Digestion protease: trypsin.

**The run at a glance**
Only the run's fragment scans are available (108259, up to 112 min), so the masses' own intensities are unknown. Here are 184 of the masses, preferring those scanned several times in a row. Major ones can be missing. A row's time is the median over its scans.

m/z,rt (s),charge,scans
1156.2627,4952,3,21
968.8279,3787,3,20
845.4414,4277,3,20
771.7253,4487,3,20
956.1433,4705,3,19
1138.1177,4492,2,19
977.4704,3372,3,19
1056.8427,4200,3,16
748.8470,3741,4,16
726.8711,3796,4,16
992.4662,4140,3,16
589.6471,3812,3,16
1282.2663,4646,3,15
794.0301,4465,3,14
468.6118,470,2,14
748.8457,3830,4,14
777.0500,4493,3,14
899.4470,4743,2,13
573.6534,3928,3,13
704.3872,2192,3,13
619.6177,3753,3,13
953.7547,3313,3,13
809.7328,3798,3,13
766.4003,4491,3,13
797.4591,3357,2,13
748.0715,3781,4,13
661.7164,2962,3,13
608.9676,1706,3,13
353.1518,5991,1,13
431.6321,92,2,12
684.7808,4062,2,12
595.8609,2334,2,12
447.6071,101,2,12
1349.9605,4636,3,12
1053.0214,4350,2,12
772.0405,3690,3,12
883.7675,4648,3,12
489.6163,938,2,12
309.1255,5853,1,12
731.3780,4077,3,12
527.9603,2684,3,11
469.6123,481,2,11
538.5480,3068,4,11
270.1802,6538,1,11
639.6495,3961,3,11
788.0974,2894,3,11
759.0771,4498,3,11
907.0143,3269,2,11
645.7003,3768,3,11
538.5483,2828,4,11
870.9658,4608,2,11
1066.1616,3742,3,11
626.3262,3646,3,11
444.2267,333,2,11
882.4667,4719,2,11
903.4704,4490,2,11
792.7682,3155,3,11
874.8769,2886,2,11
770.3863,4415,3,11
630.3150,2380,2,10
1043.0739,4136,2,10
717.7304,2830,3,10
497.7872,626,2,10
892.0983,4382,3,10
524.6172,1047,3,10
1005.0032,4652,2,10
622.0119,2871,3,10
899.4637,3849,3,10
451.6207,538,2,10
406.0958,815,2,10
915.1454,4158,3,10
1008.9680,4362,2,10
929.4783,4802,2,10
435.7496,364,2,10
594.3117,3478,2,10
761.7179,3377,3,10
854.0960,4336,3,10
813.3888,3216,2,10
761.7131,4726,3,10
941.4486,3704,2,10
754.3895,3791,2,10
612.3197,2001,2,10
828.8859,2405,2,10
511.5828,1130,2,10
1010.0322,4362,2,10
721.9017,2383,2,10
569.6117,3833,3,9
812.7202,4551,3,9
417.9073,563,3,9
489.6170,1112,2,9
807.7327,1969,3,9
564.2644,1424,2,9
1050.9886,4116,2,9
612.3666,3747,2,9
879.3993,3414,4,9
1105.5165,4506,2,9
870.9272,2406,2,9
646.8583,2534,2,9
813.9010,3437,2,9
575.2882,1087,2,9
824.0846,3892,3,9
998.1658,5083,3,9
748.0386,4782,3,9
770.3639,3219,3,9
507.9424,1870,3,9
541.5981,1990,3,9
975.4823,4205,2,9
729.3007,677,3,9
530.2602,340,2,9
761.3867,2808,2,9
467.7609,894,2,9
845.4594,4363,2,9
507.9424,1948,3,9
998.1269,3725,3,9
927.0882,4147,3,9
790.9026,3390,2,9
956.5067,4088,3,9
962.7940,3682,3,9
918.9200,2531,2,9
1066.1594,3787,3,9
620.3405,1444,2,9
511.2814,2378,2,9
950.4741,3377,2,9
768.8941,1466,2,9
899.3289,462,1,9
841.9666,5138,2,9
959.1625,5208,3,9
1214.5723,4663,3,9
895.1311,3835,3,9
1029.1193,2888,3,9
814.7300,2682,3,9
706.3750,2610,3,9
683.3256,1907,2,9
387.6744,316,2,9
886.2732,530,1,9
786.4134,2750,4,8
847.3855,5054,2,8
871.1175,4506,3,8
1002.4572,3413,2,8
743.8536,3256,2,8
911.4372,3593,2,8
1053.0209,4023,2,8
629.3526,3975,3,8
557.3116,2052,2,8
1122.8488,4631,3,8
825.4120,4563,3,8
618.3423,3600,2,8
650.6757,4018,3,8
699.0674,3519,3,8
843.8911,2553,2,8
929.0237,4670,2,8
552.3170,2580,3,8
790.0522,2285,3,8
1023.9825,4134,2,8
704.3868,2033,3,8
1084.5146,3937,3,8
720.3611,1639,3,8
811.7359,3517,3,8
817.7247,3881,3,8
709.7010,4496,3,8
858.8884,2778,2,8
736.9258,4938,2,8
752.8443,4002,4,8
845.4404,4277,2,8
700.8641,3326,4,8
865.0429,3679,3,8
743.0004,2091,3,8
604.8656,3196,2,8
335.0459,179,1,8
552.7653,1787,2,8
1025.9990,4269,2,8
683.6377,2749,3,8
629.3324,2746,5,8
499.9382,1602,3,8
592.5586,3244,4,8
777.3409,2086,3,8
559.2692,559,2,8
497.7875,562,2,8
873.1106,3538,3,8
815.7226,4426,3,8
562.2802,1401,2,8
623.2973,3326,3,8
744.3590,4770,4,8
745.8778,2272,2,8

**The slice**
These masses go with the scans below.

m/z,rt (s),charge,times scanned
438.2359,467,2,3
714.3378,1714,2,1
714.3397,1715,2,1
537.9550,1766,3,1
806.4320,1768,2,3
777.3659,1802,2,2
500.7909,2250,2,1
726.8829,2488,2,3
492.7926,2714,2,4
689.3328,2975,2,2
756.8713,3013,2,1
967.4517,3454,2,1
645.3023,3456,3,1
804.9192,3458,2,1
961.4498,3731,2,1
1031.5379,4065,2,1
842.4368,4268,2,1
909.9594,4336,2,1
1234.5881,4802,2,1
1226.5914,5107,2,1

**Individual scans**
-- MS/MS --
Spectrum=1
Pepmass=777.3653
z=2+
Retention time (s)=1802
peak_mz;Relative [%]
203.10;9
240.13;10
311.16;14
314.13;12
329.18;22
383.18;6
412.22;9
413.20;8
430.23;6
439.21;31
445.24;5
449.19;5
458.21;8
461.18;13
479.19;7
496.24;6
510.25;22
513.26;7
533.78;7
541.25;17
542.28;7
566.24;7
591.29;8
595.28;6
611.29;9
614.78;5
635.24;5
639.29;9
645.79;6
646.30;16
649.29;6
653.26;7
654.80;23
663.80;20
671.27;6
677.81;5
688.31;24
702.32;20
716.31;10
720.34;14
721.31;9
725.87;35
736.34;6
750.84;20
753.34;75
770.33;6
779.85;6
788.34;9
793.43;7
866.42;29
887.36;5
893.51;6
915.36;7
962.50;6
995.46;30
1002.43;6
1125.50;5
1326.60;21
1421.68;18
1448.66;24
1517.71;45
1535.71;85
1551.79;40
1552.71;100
Marked peaks:
mz,ion
439.21,y(3) +YEK
510.25,y(4) +A
639.29,y(5) +E
753.34,y(6) +N
866.42,y(7) +I
995.46,y(8) +E
1326.60,y(11) +TTE
663.80,y(11)^2
720.34,y(12)^2 +L
329.18,b(3) +NLT
688.31,b(6) +TEE
654.80,y(11)-18^2
1421.68,y(12)-18
412.22,b(4)-18
413.20,b(4)-17
541.25,b(5)-18
Matches:
* NLTTEEINEAYEK (secure)

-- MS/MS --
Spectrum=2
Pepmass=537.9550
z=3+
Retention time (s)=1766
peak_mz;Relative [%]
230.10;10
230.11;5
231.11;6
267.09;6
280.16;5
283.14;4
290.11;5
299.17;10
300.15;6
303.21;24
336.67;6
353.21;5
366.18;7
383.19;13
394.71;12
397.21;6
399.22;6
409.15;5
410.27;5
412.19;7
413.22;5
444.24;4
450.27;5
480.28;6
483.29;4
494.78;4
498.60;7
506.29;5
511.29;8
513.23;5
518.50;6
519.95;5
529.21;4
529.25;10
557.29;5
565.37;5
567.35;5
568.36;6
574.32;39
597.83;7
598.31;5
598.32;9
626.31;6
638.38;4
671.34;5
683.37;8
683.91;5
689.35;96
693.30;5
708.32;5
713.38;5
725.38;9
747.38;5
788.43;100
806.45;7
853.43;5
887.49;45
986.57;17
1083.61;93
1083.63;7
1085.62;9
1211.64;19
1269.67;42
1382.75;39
Marked peaks:
mz,ion
303.21,y(2) +KR
574.32,y(5) +GVD
689.35,y(6) +D
788.43,y(7) +V
394.71,y(7)^2
887.49,y(8) +V
444.24,y(8)^2
986.57,y(9) +V
1083.61,y(10) +P
1269.67,y(12) +GE
1382.75,y(13) +L
230.11,b(2) +TQ
529.25,b(5) +LGE
626.31,b(6) +P
725.38,b(7) +V
557.29,y(5)-17
671.34,y(6)-18
336.67,y(6)-17^2
597.83,y(11)-18^2
598.32,y(11)-17^2
683.37,y(13)-17^2
383.19,b(4)-17
806.45,b(8)-18
299.17,int QLG
Matches:
* TQLGEPVVVDGVDKR (secure)

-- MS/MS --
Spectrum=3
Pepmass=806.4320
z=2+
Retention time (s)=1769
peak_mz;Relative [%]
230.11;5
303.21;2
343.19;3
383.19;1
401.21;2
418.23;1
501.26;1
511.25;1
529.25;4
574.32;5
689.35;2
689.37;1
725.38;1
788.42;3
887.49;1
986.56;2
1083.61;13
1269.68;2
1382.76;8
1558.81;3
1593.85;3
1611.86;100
The same neutral mass as scan 2, at another charge and at about the same time. Recurring here: scan 2's y(5), y(6), y(7), y(8), y(9), y(10), y(12) and y(13).
Marked peaks:
mz,ion
303.21,y(2) +KR
418.23,y(3) +D
574.32,y(5) +GV
689.35,y(6) +D
788.42,y(7) +V
887.49,y(8) +V
986.56,y(9) +V
1083.61,y(10) +P
1269.68,y(12) +GE
1382.76,y(13) +L
230.11,b(2) +TQ
343.19,b(3) +L
529.25,b(5) +GE
725.38,b(7) +PV
401.21,y(3)-17
383.19,b(4)-17
511.25,b(5)-18
501.26,a(5)
1611.86,precursor
Matches:
* TQLGEPVVVDGVDKR (secure)

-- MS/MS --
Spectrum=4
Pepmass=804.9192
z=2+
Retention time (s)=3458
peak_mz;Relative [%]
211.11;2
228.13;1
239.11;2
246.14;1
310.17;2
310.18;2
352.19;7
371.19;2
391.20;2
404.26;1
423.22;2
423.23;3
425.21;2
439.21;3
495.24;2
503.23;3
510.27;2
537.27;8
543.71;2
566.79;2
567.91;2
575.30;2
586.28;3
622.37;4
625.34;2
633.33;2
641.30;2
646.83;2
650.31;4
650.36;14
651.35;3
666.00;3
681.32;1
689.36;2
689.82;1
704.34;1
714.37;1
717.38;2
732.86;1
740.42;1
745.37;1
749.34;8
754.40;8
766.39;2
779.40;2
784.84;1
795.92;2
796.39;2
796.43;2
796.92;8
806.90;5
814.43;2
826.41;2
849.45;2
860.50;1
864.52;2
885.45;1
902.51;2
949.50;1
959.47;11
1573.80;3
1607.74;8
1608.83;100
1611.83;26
Marked peaks:
mz,ion
423.22,y(3) +EFK
586.28,y(4) +Y
749.34,y(5) +Y
959.47,y(7) +PL
754.40,y(12)^2
423.23,b(4)
537.27,b(5) +N
650.36,b(6) +L
860.50,b(8) +PL
633.33,b(6)-17
622.37,a(6)
795.92,precursor-18^2
1608.83,precursor
Matches:
* THLANLPLYYEFK (secure)

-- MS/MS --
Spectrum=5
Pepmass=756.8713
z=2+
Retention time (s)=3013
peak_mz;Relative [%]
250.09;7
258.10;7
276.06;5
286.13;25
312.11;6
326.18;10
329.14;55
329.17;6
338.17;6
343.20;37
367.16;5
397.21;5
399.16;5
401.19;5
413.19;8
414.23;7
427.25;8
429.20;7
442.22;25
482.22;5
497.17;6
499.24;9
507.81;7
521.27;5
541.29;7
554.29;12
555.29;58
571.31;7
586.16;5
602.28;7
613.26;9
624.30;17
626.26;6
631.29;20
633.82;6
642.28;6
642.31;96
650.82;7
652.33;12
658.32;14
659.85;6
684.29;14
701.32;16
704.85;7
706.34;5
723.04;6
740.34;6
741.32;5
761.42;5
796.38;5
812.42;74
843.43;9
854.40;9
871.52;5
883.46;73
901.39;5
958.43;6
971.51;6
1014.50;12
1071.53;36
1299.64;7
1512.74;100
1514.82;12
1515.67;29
Marked peaks:
mz,ion
343.20,y(3) +PAR
555.29,y(5) +PD
642.31,y(6) +S
812.42,y(8) +GL
883.46,y(9) +A
1014.50,y(10) +M
1071.53,y(11) +G
1299.64,y(13) +DL
329.14,b(3) +NVD
442.22,b(4) +L
701.32,b(7) +GMA
326.18,y(3)-17
624.30,y(6)-18
499.24,y(10)-17^2
482.22,b(5)-17
613.26,b(6)-17
684.29,b(7)-17
740.34,b(8)-18
741.32,b(8)-17
854.40,b(9)-17
1512.74,precursor
Matches:
* NVDLGMAGLSPDPAR (secure)

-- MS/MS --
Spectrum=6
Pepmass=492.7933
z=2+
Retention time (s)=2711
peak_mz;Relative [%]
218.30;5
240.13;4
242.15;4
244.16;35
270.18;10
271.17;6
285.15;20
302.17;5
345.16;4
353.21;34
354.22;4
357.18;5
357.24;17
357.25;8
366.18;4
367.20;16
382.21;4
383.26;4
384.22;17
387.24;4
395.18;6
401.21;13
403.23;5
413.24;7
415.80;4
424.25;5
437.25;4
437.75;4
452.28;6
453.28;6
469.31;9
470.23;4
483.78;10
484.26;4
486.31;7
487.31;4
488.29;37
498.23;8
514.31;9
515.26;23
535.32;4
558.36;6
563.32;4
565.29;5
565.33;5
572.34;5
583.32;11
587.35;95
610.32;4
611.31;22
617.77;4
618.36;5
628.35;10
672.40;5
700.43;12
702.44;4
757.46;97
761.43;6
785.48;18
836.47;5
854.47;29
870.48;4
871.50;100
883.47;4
Marked peaks:
mz,ion
244.16,y(2) +PK
357.25,y(3) +L
488.29,y(4) +M
587.35,y(5) +V
700.43,y(6) +L
757.46,y(7) +G
871.50,y(8) +N
285.15,b(3) +ING
628.35,b(6) +LVM
854.47,y(8)-17
610.32,b(6)-18
611.31,b(6)-17
483.78,precursor-18^2
Matches:
* INGLVMLPK (secure)

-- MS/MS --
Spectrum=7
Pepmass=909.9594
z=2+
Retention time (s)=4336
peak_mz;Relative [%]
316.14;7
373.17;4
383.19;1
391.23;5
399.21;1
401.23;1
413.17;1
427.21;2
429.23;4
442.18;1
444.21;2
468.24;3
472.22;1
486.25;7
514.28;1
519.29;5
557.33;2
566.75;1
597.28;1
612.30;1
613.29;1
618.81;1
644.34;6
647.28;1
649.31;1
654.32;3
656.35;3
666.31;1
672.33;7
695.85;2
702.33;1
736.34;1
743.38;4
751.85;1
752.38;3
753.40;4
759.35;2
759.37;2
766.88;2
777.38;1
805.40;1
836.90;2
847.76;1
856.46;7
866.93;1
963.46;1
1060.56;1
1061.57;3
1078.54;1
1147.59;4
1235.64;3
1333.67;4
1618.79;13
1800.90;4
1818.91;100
Marked peaks:
mz,ion
391.23,y(3) +MLK
519.29,y(4) +Q
656.35,y(5) +H
743.38,y(6) +S
856.46,y(7) +I
1060.56,y(9) +GF
1147.59,y(10) +S
1333.67,y(11) +W
695.85,y(12)^2 +G
752.38,y(13)^2 +L
1618.79,y(14) +D
316.14,b(3) +SID
429.23,b(4) +L
486.25,b(5) +G
672.33,b(6) +W
759.35,b(7) +S
963.46,b(9) +GF
836.90,b(15)^2
468.24,b(5)-18
654.32,b(6)-18
401.23,a(4)
644.34,a(6)
1818.91,precursor
Matches:
* SIDLGWSGFISHQMLK (secure)

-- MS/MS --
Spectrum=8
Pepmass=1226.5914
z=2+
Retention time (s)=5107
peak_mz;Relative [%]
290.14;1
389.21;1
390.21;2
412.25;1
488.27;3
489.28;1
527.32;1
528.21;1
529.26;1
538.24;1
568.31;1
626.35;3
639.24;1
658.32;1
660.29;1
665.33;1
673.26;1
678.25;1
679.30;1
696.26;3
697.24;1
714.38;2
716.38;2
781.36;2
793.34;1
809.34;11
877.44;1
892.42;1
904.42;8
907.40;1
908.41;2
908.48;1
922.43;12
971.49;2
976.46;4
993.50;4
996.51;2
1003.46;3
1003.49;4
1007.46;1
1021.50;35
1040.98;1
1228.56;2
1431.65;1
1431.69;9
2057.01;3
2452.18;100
Marked peaks:
mz,ion
290.14,y(2) +DR
389.21,y(3) +V
488.27,y(4) +V
716.38,y(6) +DL
1431.65,y(12)
971.49,y(17)^2
2057.01,y(18) +D
639.24,b(5)
696.26,b(6) +G
809.34,b(7) +L
922.43,b(8) +L
1021.50,b(9) +V
678.25,b(6)-18
904.42,b(8)-18
1003.49,b(9)-18
993.50,a(9)
Matches:
* TYMDQGLLVPDELTC(cam)DLVVDR (probable)

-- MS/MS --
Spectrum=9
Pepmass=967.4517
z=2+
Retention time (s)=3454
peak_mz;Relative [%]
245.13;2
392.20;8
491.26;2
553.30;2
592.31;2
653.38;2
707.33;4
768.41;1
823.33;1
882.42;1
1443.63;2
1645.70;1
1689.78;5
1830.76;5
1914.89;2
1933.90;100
Marked peaks:
mz,ion
553.30,y(4)
882.42,y(7) +DDV
1443.63,y(12)
1689.78,y(14) +FV
245.13,b(2) +MI
392.20,b(3) +F
491.26,b(4) +V
592.31,b(5) +T
707.33,b(6) +D
Matches:
* MIFVTDMDVDDVSYRK (probable)

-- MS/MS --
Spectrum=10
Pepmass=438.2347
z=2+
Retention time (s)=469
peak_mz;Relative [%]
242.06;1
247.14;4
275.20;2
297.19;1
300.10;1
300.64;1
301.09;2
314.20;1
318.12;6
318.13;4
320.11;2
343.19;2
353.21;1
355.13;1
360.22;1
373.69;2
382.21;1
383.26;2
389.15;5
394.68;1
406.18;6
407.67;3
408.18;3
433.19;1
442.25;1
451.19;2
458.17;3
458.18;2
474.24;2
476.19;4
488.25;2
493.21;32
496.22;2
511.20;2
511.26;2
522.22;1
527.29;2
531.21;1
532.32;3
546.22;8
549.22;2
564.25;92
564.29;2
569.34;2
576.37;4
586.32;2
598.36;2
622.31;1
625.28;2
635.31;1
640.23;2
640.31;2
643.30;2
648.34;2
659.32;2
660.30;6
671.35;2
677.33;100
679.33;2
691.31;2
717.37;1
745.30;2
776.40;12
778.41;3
Marked peaks:
mz,ion
406.18,y(3) +AC(cam)R
493.21,y(4) +S
564.25,y(5) +A
677.33,y(6) +I
776.40,y(7) +V
383.26,b(4)
318.12,y(2)-17
389.15,y(3)-17
476.19,y(4)-17
659.32,y(6)-18
660.30,y(6)-17
Matches:
* VVIASAC(cam)R (secure)

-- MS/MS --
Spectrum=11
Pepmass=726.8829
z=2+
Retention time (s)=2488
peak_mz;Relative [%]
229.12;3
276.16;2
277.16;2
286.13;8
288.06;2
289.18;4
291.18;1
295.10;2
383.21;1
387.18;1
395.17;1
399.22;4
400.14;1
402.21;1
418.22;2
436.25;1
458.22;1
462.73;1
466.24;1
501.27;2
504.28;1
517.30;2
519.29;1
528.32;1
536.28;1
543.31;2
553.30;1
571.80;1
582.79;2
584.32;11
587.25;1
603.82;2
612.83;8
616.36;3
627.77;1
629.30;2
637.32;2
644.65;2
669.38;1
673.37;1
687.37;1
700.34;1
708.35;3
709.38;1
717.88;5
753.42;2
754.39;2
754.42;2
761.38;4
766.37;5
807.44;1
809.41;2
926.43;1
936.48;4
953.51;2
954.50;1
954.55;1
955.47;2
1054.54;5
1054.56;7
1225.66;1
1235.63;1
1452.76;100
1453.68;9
Marked peaks:
mz,ion
289.18,y(3) +AAK
418.22,y(4) +E
517.30,y(5) +V
616.36,y(6) +V
753.42,y(7) +H
953.51,y(9) +AE
1054.56,y(10) +T
584.32,y(11)^2 +I
612.83,y(12)^2 +G
669.38,y(13)^2 +L
229.12,b(2) +DL
286.13,b(3) +G
399.22,b(4) +I
700.34,b(7) +TAE
936.48,b(9) +HV
582.79,b(11)^2 +VE
1235.63,b(12) +A
603.82,y(12)-18^2
553.30,b(6)-18
717.88,precursor-18^2
1452.76,precursor
Matches:
* DLGITAEHVVEAAK (secure)

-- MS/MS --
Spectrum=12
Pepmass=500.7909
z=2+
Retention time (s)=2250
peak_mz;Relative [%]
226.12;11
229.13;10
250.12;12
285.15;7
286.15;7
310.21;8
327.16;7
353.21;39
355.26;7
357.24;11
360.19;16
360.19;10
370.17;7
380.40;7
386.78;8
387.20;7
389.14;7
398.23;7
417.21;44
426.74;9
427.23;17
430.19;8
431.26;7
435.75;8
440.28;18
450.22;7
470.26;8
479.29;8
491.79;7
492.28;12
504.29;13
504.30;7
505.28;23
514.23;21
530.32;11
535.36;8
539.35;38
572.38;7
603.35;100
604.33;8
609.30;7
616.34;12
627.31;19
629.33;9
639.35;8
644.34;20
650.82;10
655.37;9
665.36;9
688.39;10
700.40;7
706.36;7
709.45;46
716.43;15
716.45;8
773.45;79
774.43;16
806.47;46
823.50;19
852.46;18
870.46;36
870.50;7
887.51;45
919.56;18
Against scan 6, the neutral mass is about 16.00 Da heavier. Shared peaks include scan 6's b(3) and y(3). Shifted by that mass: scan 6's b(6) to 644.34, y(4) to 504.29, y(5) to 603.35, y(6) to 716.43, y(7) to 773.45.
Marked peaks:
mz,ion
357.24,y(3) +LPK
504.29,y(4) +M(ox)
603.35,y(5) +V
716.43,y(6) +L
773.45,y(7) +G
887.51,y(8) +N
285.15,b(3) +ING
398.23,b(4) +L
644.34,b(6) +VM(ox)
539.35,y(5)-64
709.45,y(7)-64
823.50,y(8)-64
870.46,y(8)-17
479.29,b(5)-18
627.31,b(6)-17
616.34,a(6)
491.79,precursor-18^2
492.28,precursor-17^2
360.19,int LVM(ox)
417.21,int GLVM(ox)
Matches:
* INGLVM(ox)LPK (secure)

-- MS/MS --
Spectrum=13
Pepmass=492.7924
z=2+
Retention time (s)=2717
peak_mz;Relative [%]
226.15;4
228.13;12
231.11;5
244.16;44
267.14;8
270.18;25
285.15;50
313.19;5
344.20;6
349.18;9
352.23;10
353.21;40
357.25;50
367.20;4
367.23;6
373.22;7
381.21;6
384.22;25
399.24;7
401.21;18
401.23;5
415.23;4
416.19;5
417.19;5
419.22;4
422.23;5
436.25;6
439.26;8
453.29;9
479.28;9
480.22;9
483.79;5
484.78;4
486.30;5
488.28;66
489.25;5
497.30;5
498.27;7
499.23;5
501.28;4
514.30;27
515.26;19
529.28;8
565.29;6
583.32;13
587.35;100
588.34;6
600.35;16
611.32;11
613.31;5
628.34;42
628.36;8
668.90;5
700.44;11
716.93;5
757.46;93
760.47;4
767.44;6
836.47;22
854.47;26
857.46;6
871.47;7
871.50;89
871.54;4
Same precursor as scan 6 and at about the same time. The peaks in common include scan 6's b(3), b(6), y(3), y(4), y(5), y(6), y(7) and y(8).
Marked peaks:
mz,ion
357.25,y(3) +LPK
488.28,y(4) +M
587.35,y(5) +V
700.44,y(6) +L
757.46,y(7) +G
871.50,y(8) +N
436.25,y(8)^2
228.13,b(2) +IN
285.15,b(3) +G
497.30,b(5) +LV
628.34,b(6) +M
226.15,y(2)-18
854.47,y(8)-17
267.14,b(3)-18
381.21,b(4)-17
611.32,b(6)-17
600.35,a(6)
483.79,precursor-18^2
270.18,int GLV
344.20,int LVM
384.22,int NGLV
Matches:
* INGLVMLPK (secure)

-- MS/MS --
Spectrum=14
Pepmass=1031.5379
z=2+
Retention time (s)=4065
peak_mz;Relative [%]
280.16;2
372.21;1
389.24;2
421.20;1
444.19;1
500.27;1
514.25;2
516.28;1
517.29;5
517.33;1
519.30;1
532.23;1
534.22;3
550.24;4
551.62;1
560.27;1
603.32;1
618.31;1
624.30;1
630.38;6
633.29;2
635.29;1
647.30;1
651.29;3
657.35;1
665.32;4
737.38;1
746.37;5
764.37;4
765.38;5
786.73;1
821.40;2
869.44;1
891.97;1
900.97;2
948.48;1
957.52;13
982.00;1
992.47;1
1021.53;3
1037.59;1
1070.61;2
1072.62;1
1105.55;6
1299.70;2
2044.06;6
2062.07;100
Marked peaks:
mz,ion
389.24,y(3) +ELK
517.29,y(5) +GA
630.38,y(6) +L
957.52,y(9) +PET
1070.61,y(10) +I
982.00,y(19)^2
421.20,b(4)
550.24,b(5) +E
651.29,b(6) +T
764.37,b(7) +L
821.40,b(8) +G
992.47,b(10) +GN
1105.55,b(11) +I
372.21,y(3)-17
500.27,y(5)-17
891.97,y(18)-17^2
532.23,b(5)-18
633.29,b(6)-18
746.37,b(7)-18
2062.07,precursor
Matches:
* VYGTETLGGNIPETLGAELK (secure)

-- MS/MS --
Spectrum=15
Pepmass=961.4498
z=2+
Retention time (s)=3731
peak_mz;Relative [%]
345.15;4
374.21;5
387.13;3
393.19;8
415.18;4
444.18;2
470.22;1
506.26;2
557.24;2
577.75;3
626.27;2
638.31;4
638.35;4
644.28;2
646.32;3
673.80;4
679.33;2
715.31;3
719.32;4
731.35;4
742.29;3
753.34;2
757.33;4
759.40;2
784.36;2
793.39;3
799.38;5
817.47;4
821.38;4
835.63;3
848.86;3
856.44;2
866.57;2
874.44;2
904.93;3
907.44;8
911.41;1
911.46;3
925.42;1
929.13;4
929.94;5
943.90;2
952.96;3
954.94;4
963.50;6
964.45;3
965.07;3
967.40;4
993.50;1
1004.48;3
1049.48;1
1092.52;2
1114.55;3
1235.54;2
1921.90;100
Marked peaks: -
Matches: unassigned

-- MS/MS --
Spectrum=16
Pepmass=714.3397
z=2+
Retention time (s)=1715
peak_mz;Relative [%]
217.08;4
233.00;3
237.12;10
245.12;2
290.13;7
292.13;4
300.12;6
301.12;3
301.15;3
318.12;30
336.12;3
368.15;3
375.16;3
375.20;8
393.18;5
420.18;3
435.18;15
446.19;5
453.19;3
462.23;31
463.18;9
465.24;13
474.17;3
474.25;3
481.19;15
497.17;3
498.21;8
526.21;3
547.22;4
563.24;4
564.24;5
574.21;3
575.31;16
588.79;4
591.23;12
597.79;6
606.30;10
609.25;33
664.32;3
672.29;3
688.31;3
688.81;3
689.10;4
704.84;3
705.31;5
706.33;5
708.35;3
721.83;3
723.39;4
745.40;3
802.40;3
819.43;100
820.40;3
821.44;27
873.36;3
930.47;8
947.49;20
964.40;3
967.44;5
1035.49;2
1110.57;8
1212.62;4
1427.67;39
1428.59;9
Marked peaks:
mz,ion
375.20,y(4)
462.23,y(5) +S
575.31,y(6) +I
819.43,y(8) +PF
947.49,y(9) +Q
474.25,y(9)^2
1110.57,y(10) +Y
606.30,y(11)^2 +T
217.08,b(2) +TD
318.12,b(3) +T
481.19,b(4) +Y
609.25,b(5) +Q
301.15,y(3)-17
802.40,y(8)-17
930.47,y(9)-17
465.24,y(9)-18^2
597.79,y(11)-17^2
300.12,b(3)-18
463.18,b(4)-18
591.23,b(5)-18
1035.49,b(9)-18
290.13,a(3)
453.19,a(4)
1427.67,precursor
292.13,int YQ
375.16,int TYQ-18
393.18,int TYQ
Matches:
* TDTYQPFISGNGK (secure)

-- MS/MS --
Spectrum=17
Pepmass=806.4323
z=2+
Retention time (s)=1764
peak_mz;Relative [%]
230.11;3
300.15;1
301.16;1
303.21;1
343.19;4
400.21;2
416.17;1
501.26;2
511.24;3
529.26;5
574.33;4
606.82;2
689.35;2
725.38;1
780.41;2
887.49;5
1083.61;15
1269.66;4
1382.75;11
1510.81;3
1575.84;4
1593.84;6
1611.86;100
Same precursor as scan 3 and at about the same time. The peaks in common include that scan's b(7), y(2), y(5), y(6), y(8), y(10), y(12) and y(13).
Marked peaks:
mz,ion
303.21,y(2) +KR
574.33,y(5) +GVD
689.35,y(6) +D
887.49,y(8) +VV
1083.61,y(10) +PV
606.82,y(11)^2 +E
1269.66,y(12) +G
1382.75,y(13) +L
1510.81,y(14) +Q
230.11,b(2) +TQ
343.19,b(3) +L
400.21,b(4) +G
529.26,b(5) +E
725.38,b(7) +PV
511.24,b(5)-18
501.26,a(5)
1611.86,precursor
300.15,int LGE
Matches:
* TQLGEPVVVDGVDKR (secure)

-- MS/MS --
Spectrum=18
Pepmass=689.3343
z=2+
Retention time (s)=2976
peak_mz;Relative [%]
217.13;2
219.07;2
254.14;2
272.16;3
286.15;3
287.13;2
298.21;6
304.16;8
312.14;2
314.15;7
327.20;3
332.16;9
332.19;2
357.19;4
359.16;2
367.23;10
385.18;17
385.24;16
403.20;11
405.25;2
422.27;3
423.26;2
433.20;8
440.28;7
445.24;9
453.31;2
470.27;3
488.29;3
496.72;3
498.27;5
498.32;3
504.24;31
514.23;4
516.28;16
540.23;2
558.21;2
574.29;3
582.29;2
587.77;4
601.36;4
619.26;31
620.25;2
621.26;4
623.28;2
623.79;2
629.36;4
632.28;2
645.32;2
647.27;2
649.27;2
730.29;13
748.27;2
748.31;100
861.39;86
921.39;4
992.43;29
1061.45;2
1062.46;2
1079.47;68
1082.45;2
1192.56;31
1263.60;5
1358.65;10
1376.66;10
Marked peaks:
mz,ion
304.16,y(2) +ER
433.20,y(3) +E
504.24,y(4) +A
619.26,y(5) +D
748.31,y(6) +E
861.39,y(7) +I
992.43,y(8) +M
496.72,y(8)^2
1079.47,y(9) +S
540.23,y(9)^2
1192.56,y(10) +L
1263.60,y(11) +A
632.28,y(11)^2
298.21,b(3) +IAL
385.24,b(4) +S
516.28,b(5) +M
629.36,b(6) +I
286.15,y(2)-18
287.13,y(2)-17
730.29,y(6)-18
1061.45,y(9)-18
587.77,y(10)-18^2
623.28,y(11)-18^2
623.79,y(11)-17^2
367.23,b(4)-18
498.27,b(5)-18
488.29,a(5)
1376.66,precursor
314.15,int LSM-18
332.16,int LSM
403.20,int ALSM
445.24,int LSMI
1062.46,y(9)-18+i
Matches:
* IALSMIEDAEER via the M+1 peak (probable)

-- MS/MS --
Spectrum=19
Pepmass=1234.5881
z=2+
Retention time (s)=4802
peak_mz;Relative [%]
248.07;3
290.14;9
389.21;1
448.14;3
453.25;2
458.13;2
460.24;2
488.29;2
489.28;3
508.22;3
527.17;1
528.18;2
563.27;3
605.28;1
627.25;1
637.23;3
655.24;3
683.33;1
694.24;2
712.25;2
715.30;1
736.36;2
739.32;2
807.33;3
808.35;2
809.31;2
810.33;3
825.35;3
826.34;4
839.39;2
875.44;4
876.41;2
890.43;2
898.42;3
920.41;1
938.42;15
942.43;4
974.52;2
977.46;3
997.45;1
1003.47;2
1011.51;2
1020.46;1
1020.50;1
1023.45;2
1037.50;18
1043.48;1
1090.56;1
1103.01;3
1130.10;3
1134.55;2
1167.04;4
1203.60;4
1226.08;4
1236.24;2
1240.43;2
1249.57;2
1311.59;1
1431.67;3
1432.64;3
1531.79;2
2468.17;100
Compared with scan 8, this peptide measures about 15.99 Da heavier. Shared peaks include scan 8's y(3) and y(12). Moved by the same mass: that scan's b(5) to 655.24, b(7) to 825.35, b(8) to 938.42, b(9) to 1037.50.
Marked peaks:
mz,ion
389.21,y(3) +VDR
488.29,y(4) +V
876.41,y(7) +C(cam)DL
977.46,y(8) +T
1090.56,y(9) +L
1431.67,y(12) +PDE
527.17,b(4)
655.24,b(5) +Q
825.35,b(7) +GL
938.42,b(8) +L
1037.50,b(9) +V
1134.55,b(10) +P
1249.57,b(11) +D
1020.50,y(18)-17^2
637.23,b(5)-18
694.24,b(6)-18
807.33,b(7)-18
920.41,b(8)-18
1020.46,b(9)-17
1226.08,precursor-17^2
2468.17,precursor
Matches:
* TYM(ox)DQGLLVPDELTC(cam)DLVVDR (secure)

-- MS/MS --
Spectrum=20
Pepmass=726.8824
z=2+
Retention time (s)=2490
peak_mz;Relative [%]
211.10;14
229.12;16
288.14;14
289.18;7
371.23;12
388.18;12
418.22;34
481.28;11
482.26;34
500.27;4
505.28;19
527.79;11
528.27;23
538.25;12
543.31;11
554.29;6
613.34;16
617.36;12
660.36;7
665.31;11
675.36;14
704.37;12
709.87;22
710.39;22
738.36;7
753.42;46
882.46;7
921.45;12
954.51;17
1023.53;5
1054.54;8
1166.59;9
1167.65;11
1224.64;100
Same precursor as scan 11 and at about the same time. The peaks in common include that scan's b(2), y(4), y(7) and y(10).
Marked peaks:
mz,ion
418.22,y(4)
753.42,y(7) +HVV
882.46,y(8) +E
1054.54,y(10) +TA
1224.64,y(12) +GI
229.12,b(2) +DL
500.27,b(5) +GIT
660.36,y(13)-18^2
211.10,b(2)-18
482.26,b(5)-18
Matches:
* DLGITAEHVVEAAK (probable)

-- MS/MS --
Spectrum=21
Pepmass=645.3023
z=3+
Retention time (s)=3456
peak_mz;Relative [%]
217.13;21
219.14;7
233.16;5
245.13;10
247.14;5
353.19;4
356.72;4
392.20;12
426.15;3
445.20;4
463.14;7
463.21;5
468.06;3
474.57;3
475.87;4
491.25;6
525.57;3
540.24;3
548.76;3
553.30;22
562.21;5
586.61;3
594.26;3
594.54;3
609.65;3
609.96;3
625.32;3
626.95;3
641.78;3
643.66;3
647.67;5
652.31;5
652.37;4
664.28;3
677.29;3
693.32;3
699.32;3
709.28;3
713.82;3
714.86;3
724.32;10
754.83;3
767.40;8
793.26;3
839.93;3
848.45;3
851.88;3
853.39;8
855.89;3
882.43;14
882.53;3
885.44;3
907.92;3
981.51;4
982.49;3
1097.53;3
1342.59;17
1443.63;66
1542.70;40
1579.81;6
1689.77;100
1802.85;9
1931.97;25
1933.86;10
The same neutral mass as scan 9, at another charge and at about the same time. Shared peaks include scan 9's b(2), b(3), y(4), y(7), y(12) and y(14).
Marked peaks:
mz,ion
553.30,y(4)
652.37,y(5) +V
767.40,y(6) +D
882.43,y(7) +D
981.51,y(8) +V
491.25,y(8)^2
548.76,y(9)^2 +D
1342.59,y(11) +DM
1443.63,y(12) +T
1542.70,y(13) +V
1689.77,y(14) +F
1802.85,y(15) +I
245.13,b(2) +MI
392.20,b(3) +F
540.24,y(9)-17^2
217.13,a(2)
247.14,int FV
463.14,int TDMD
Matches:
* MIFVTDMDVDDVSYRK (secure)

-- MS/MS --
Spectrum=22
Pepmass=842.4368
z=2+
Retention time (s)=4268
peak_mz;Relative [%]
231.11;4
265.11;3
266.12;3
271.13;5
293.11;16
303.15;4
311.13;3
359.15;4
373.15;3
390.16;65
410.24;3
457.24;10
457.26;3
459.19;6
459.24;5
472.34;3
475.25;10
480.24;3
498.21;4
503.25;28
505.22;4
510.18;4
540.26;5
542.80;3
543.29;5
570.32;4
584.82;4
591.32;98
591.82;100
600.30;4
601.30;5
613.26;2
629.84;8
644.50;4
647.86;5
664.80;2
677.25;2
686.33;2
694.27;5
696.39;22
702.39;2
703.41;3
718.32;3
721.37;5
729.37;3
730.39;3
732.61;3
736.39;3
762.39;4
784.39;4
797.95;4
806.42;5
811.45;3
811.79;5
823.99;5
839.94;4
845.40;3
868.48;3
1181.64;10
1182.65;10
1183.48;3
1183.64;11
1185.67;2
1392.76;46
Marked peaks:
mz,ion
702.39,y(6)
542.80,y(10)^2
1181.64,y(11) +P
591.32,y(11)^2
647.86,y(12)^2 +I
696.39,y(13)^2 +P
293.11,b(2) +EY
390.16,b(3) +P
503.25,b(4) +I
600.30,b(5) +P
265.11,a(2)
475.25,a(4)
480.24,int PPIGD
591.82,y(11)^2+i
1182.65,y(11)+i
1183.64,y(11)+2i
Matches:
* EYPIPPIGDDDILVK (favoured)
* EYPLPPLGDDDILVK (outside chance)
These differ only by I and L, which have the same mass.

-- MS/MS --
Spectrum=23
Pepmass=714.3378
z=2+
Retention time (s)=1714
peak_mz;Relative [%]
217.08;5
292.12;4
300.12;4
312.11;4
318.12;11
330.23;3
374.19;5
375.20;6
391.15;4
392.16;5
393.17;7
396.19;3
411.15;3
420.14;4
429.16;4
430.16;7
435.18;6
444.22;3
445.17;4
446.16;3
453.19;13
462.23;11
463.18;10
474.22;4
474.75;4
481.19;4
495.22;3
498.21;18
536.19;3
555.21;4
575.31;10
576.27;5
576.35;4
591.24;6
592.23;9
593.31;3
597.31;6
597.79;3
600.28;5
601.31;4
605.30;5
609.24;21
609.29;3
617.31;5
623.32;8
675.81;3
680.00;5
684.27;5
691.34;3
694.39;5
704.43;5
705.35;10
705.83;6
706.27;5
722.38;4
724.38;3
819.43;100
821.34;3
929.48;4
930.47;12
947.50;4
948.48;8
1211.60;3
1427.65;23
Same precursor as scan 16 and at about the same time. Recurring here: that scan's b(3), b(4), b(5), y(4), y(5), y(6), y(8) and y(9).
Marked peaks:
mz,ion
375.20,y(4)
462.23,y(5) +S
575.31,y(6) +I
722.38,y(7) +F
819.43,y(8) +P
947.50,y(9) +Q
1211.60,y(11) +TY
217.08,b(2) +TD
318.12,b(3) +T
481.19,b(4) +Y
609.24,b(5) +Q
444.22,y(5)-18
929.48,y(9)-18
930.47,y(9)-17
597.79,y(11)-17^2
300.12,b(3)-18
463.18,b(4)-18
591.24,b(5)-18
592.23,b(5)-17
453.19,a(4)
705.35,precursor-18^2
705.83,precursor-17^2
Matches:
* TDTYQPFISGNGK (secure)

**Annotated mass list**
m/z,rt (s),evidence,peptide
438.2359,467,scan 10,VVIASAC(cam)R
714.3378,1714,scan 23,TDTYQPFISGNGK
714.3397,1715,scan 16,TDTYQPFISGNGK
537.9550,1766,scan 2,TQLGEPVVVDGVDKR
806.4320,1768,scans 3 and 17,TQLGEPVVVDGVDKR
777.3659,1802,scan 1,NLTTEEINEAYEK
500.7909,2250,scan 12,INGLVM(ox)LPK
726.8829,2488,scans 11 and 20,DLGITAEHVVEAAK
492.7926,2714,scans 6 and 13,INGLVMLPK
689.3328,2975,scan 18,IALSMIEDAEER via the M+1 peak
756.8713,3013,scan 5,NVDLGMAGLSPDPAR
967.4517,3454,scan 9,MIFVTDMDVDDVSYRK
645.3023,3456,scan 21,MIFVTDMDVDDVSYRK
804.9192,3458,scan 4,THLANLPLYYEFK
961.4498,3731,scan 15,unknown
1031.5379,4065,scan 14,VYGTETLGGNIPETLGAELK
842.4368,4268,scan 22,EYPIPPIGDDDILVK (I or L uncertain)
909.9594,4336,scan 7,SIDLGWSGFISHQMLK
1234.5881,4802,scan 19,TYM(ox)DQGLLVPDELTC(cam)DLVVDR
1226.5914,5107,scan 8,TYMDQGLLVPDELTC(cam)DLVVDR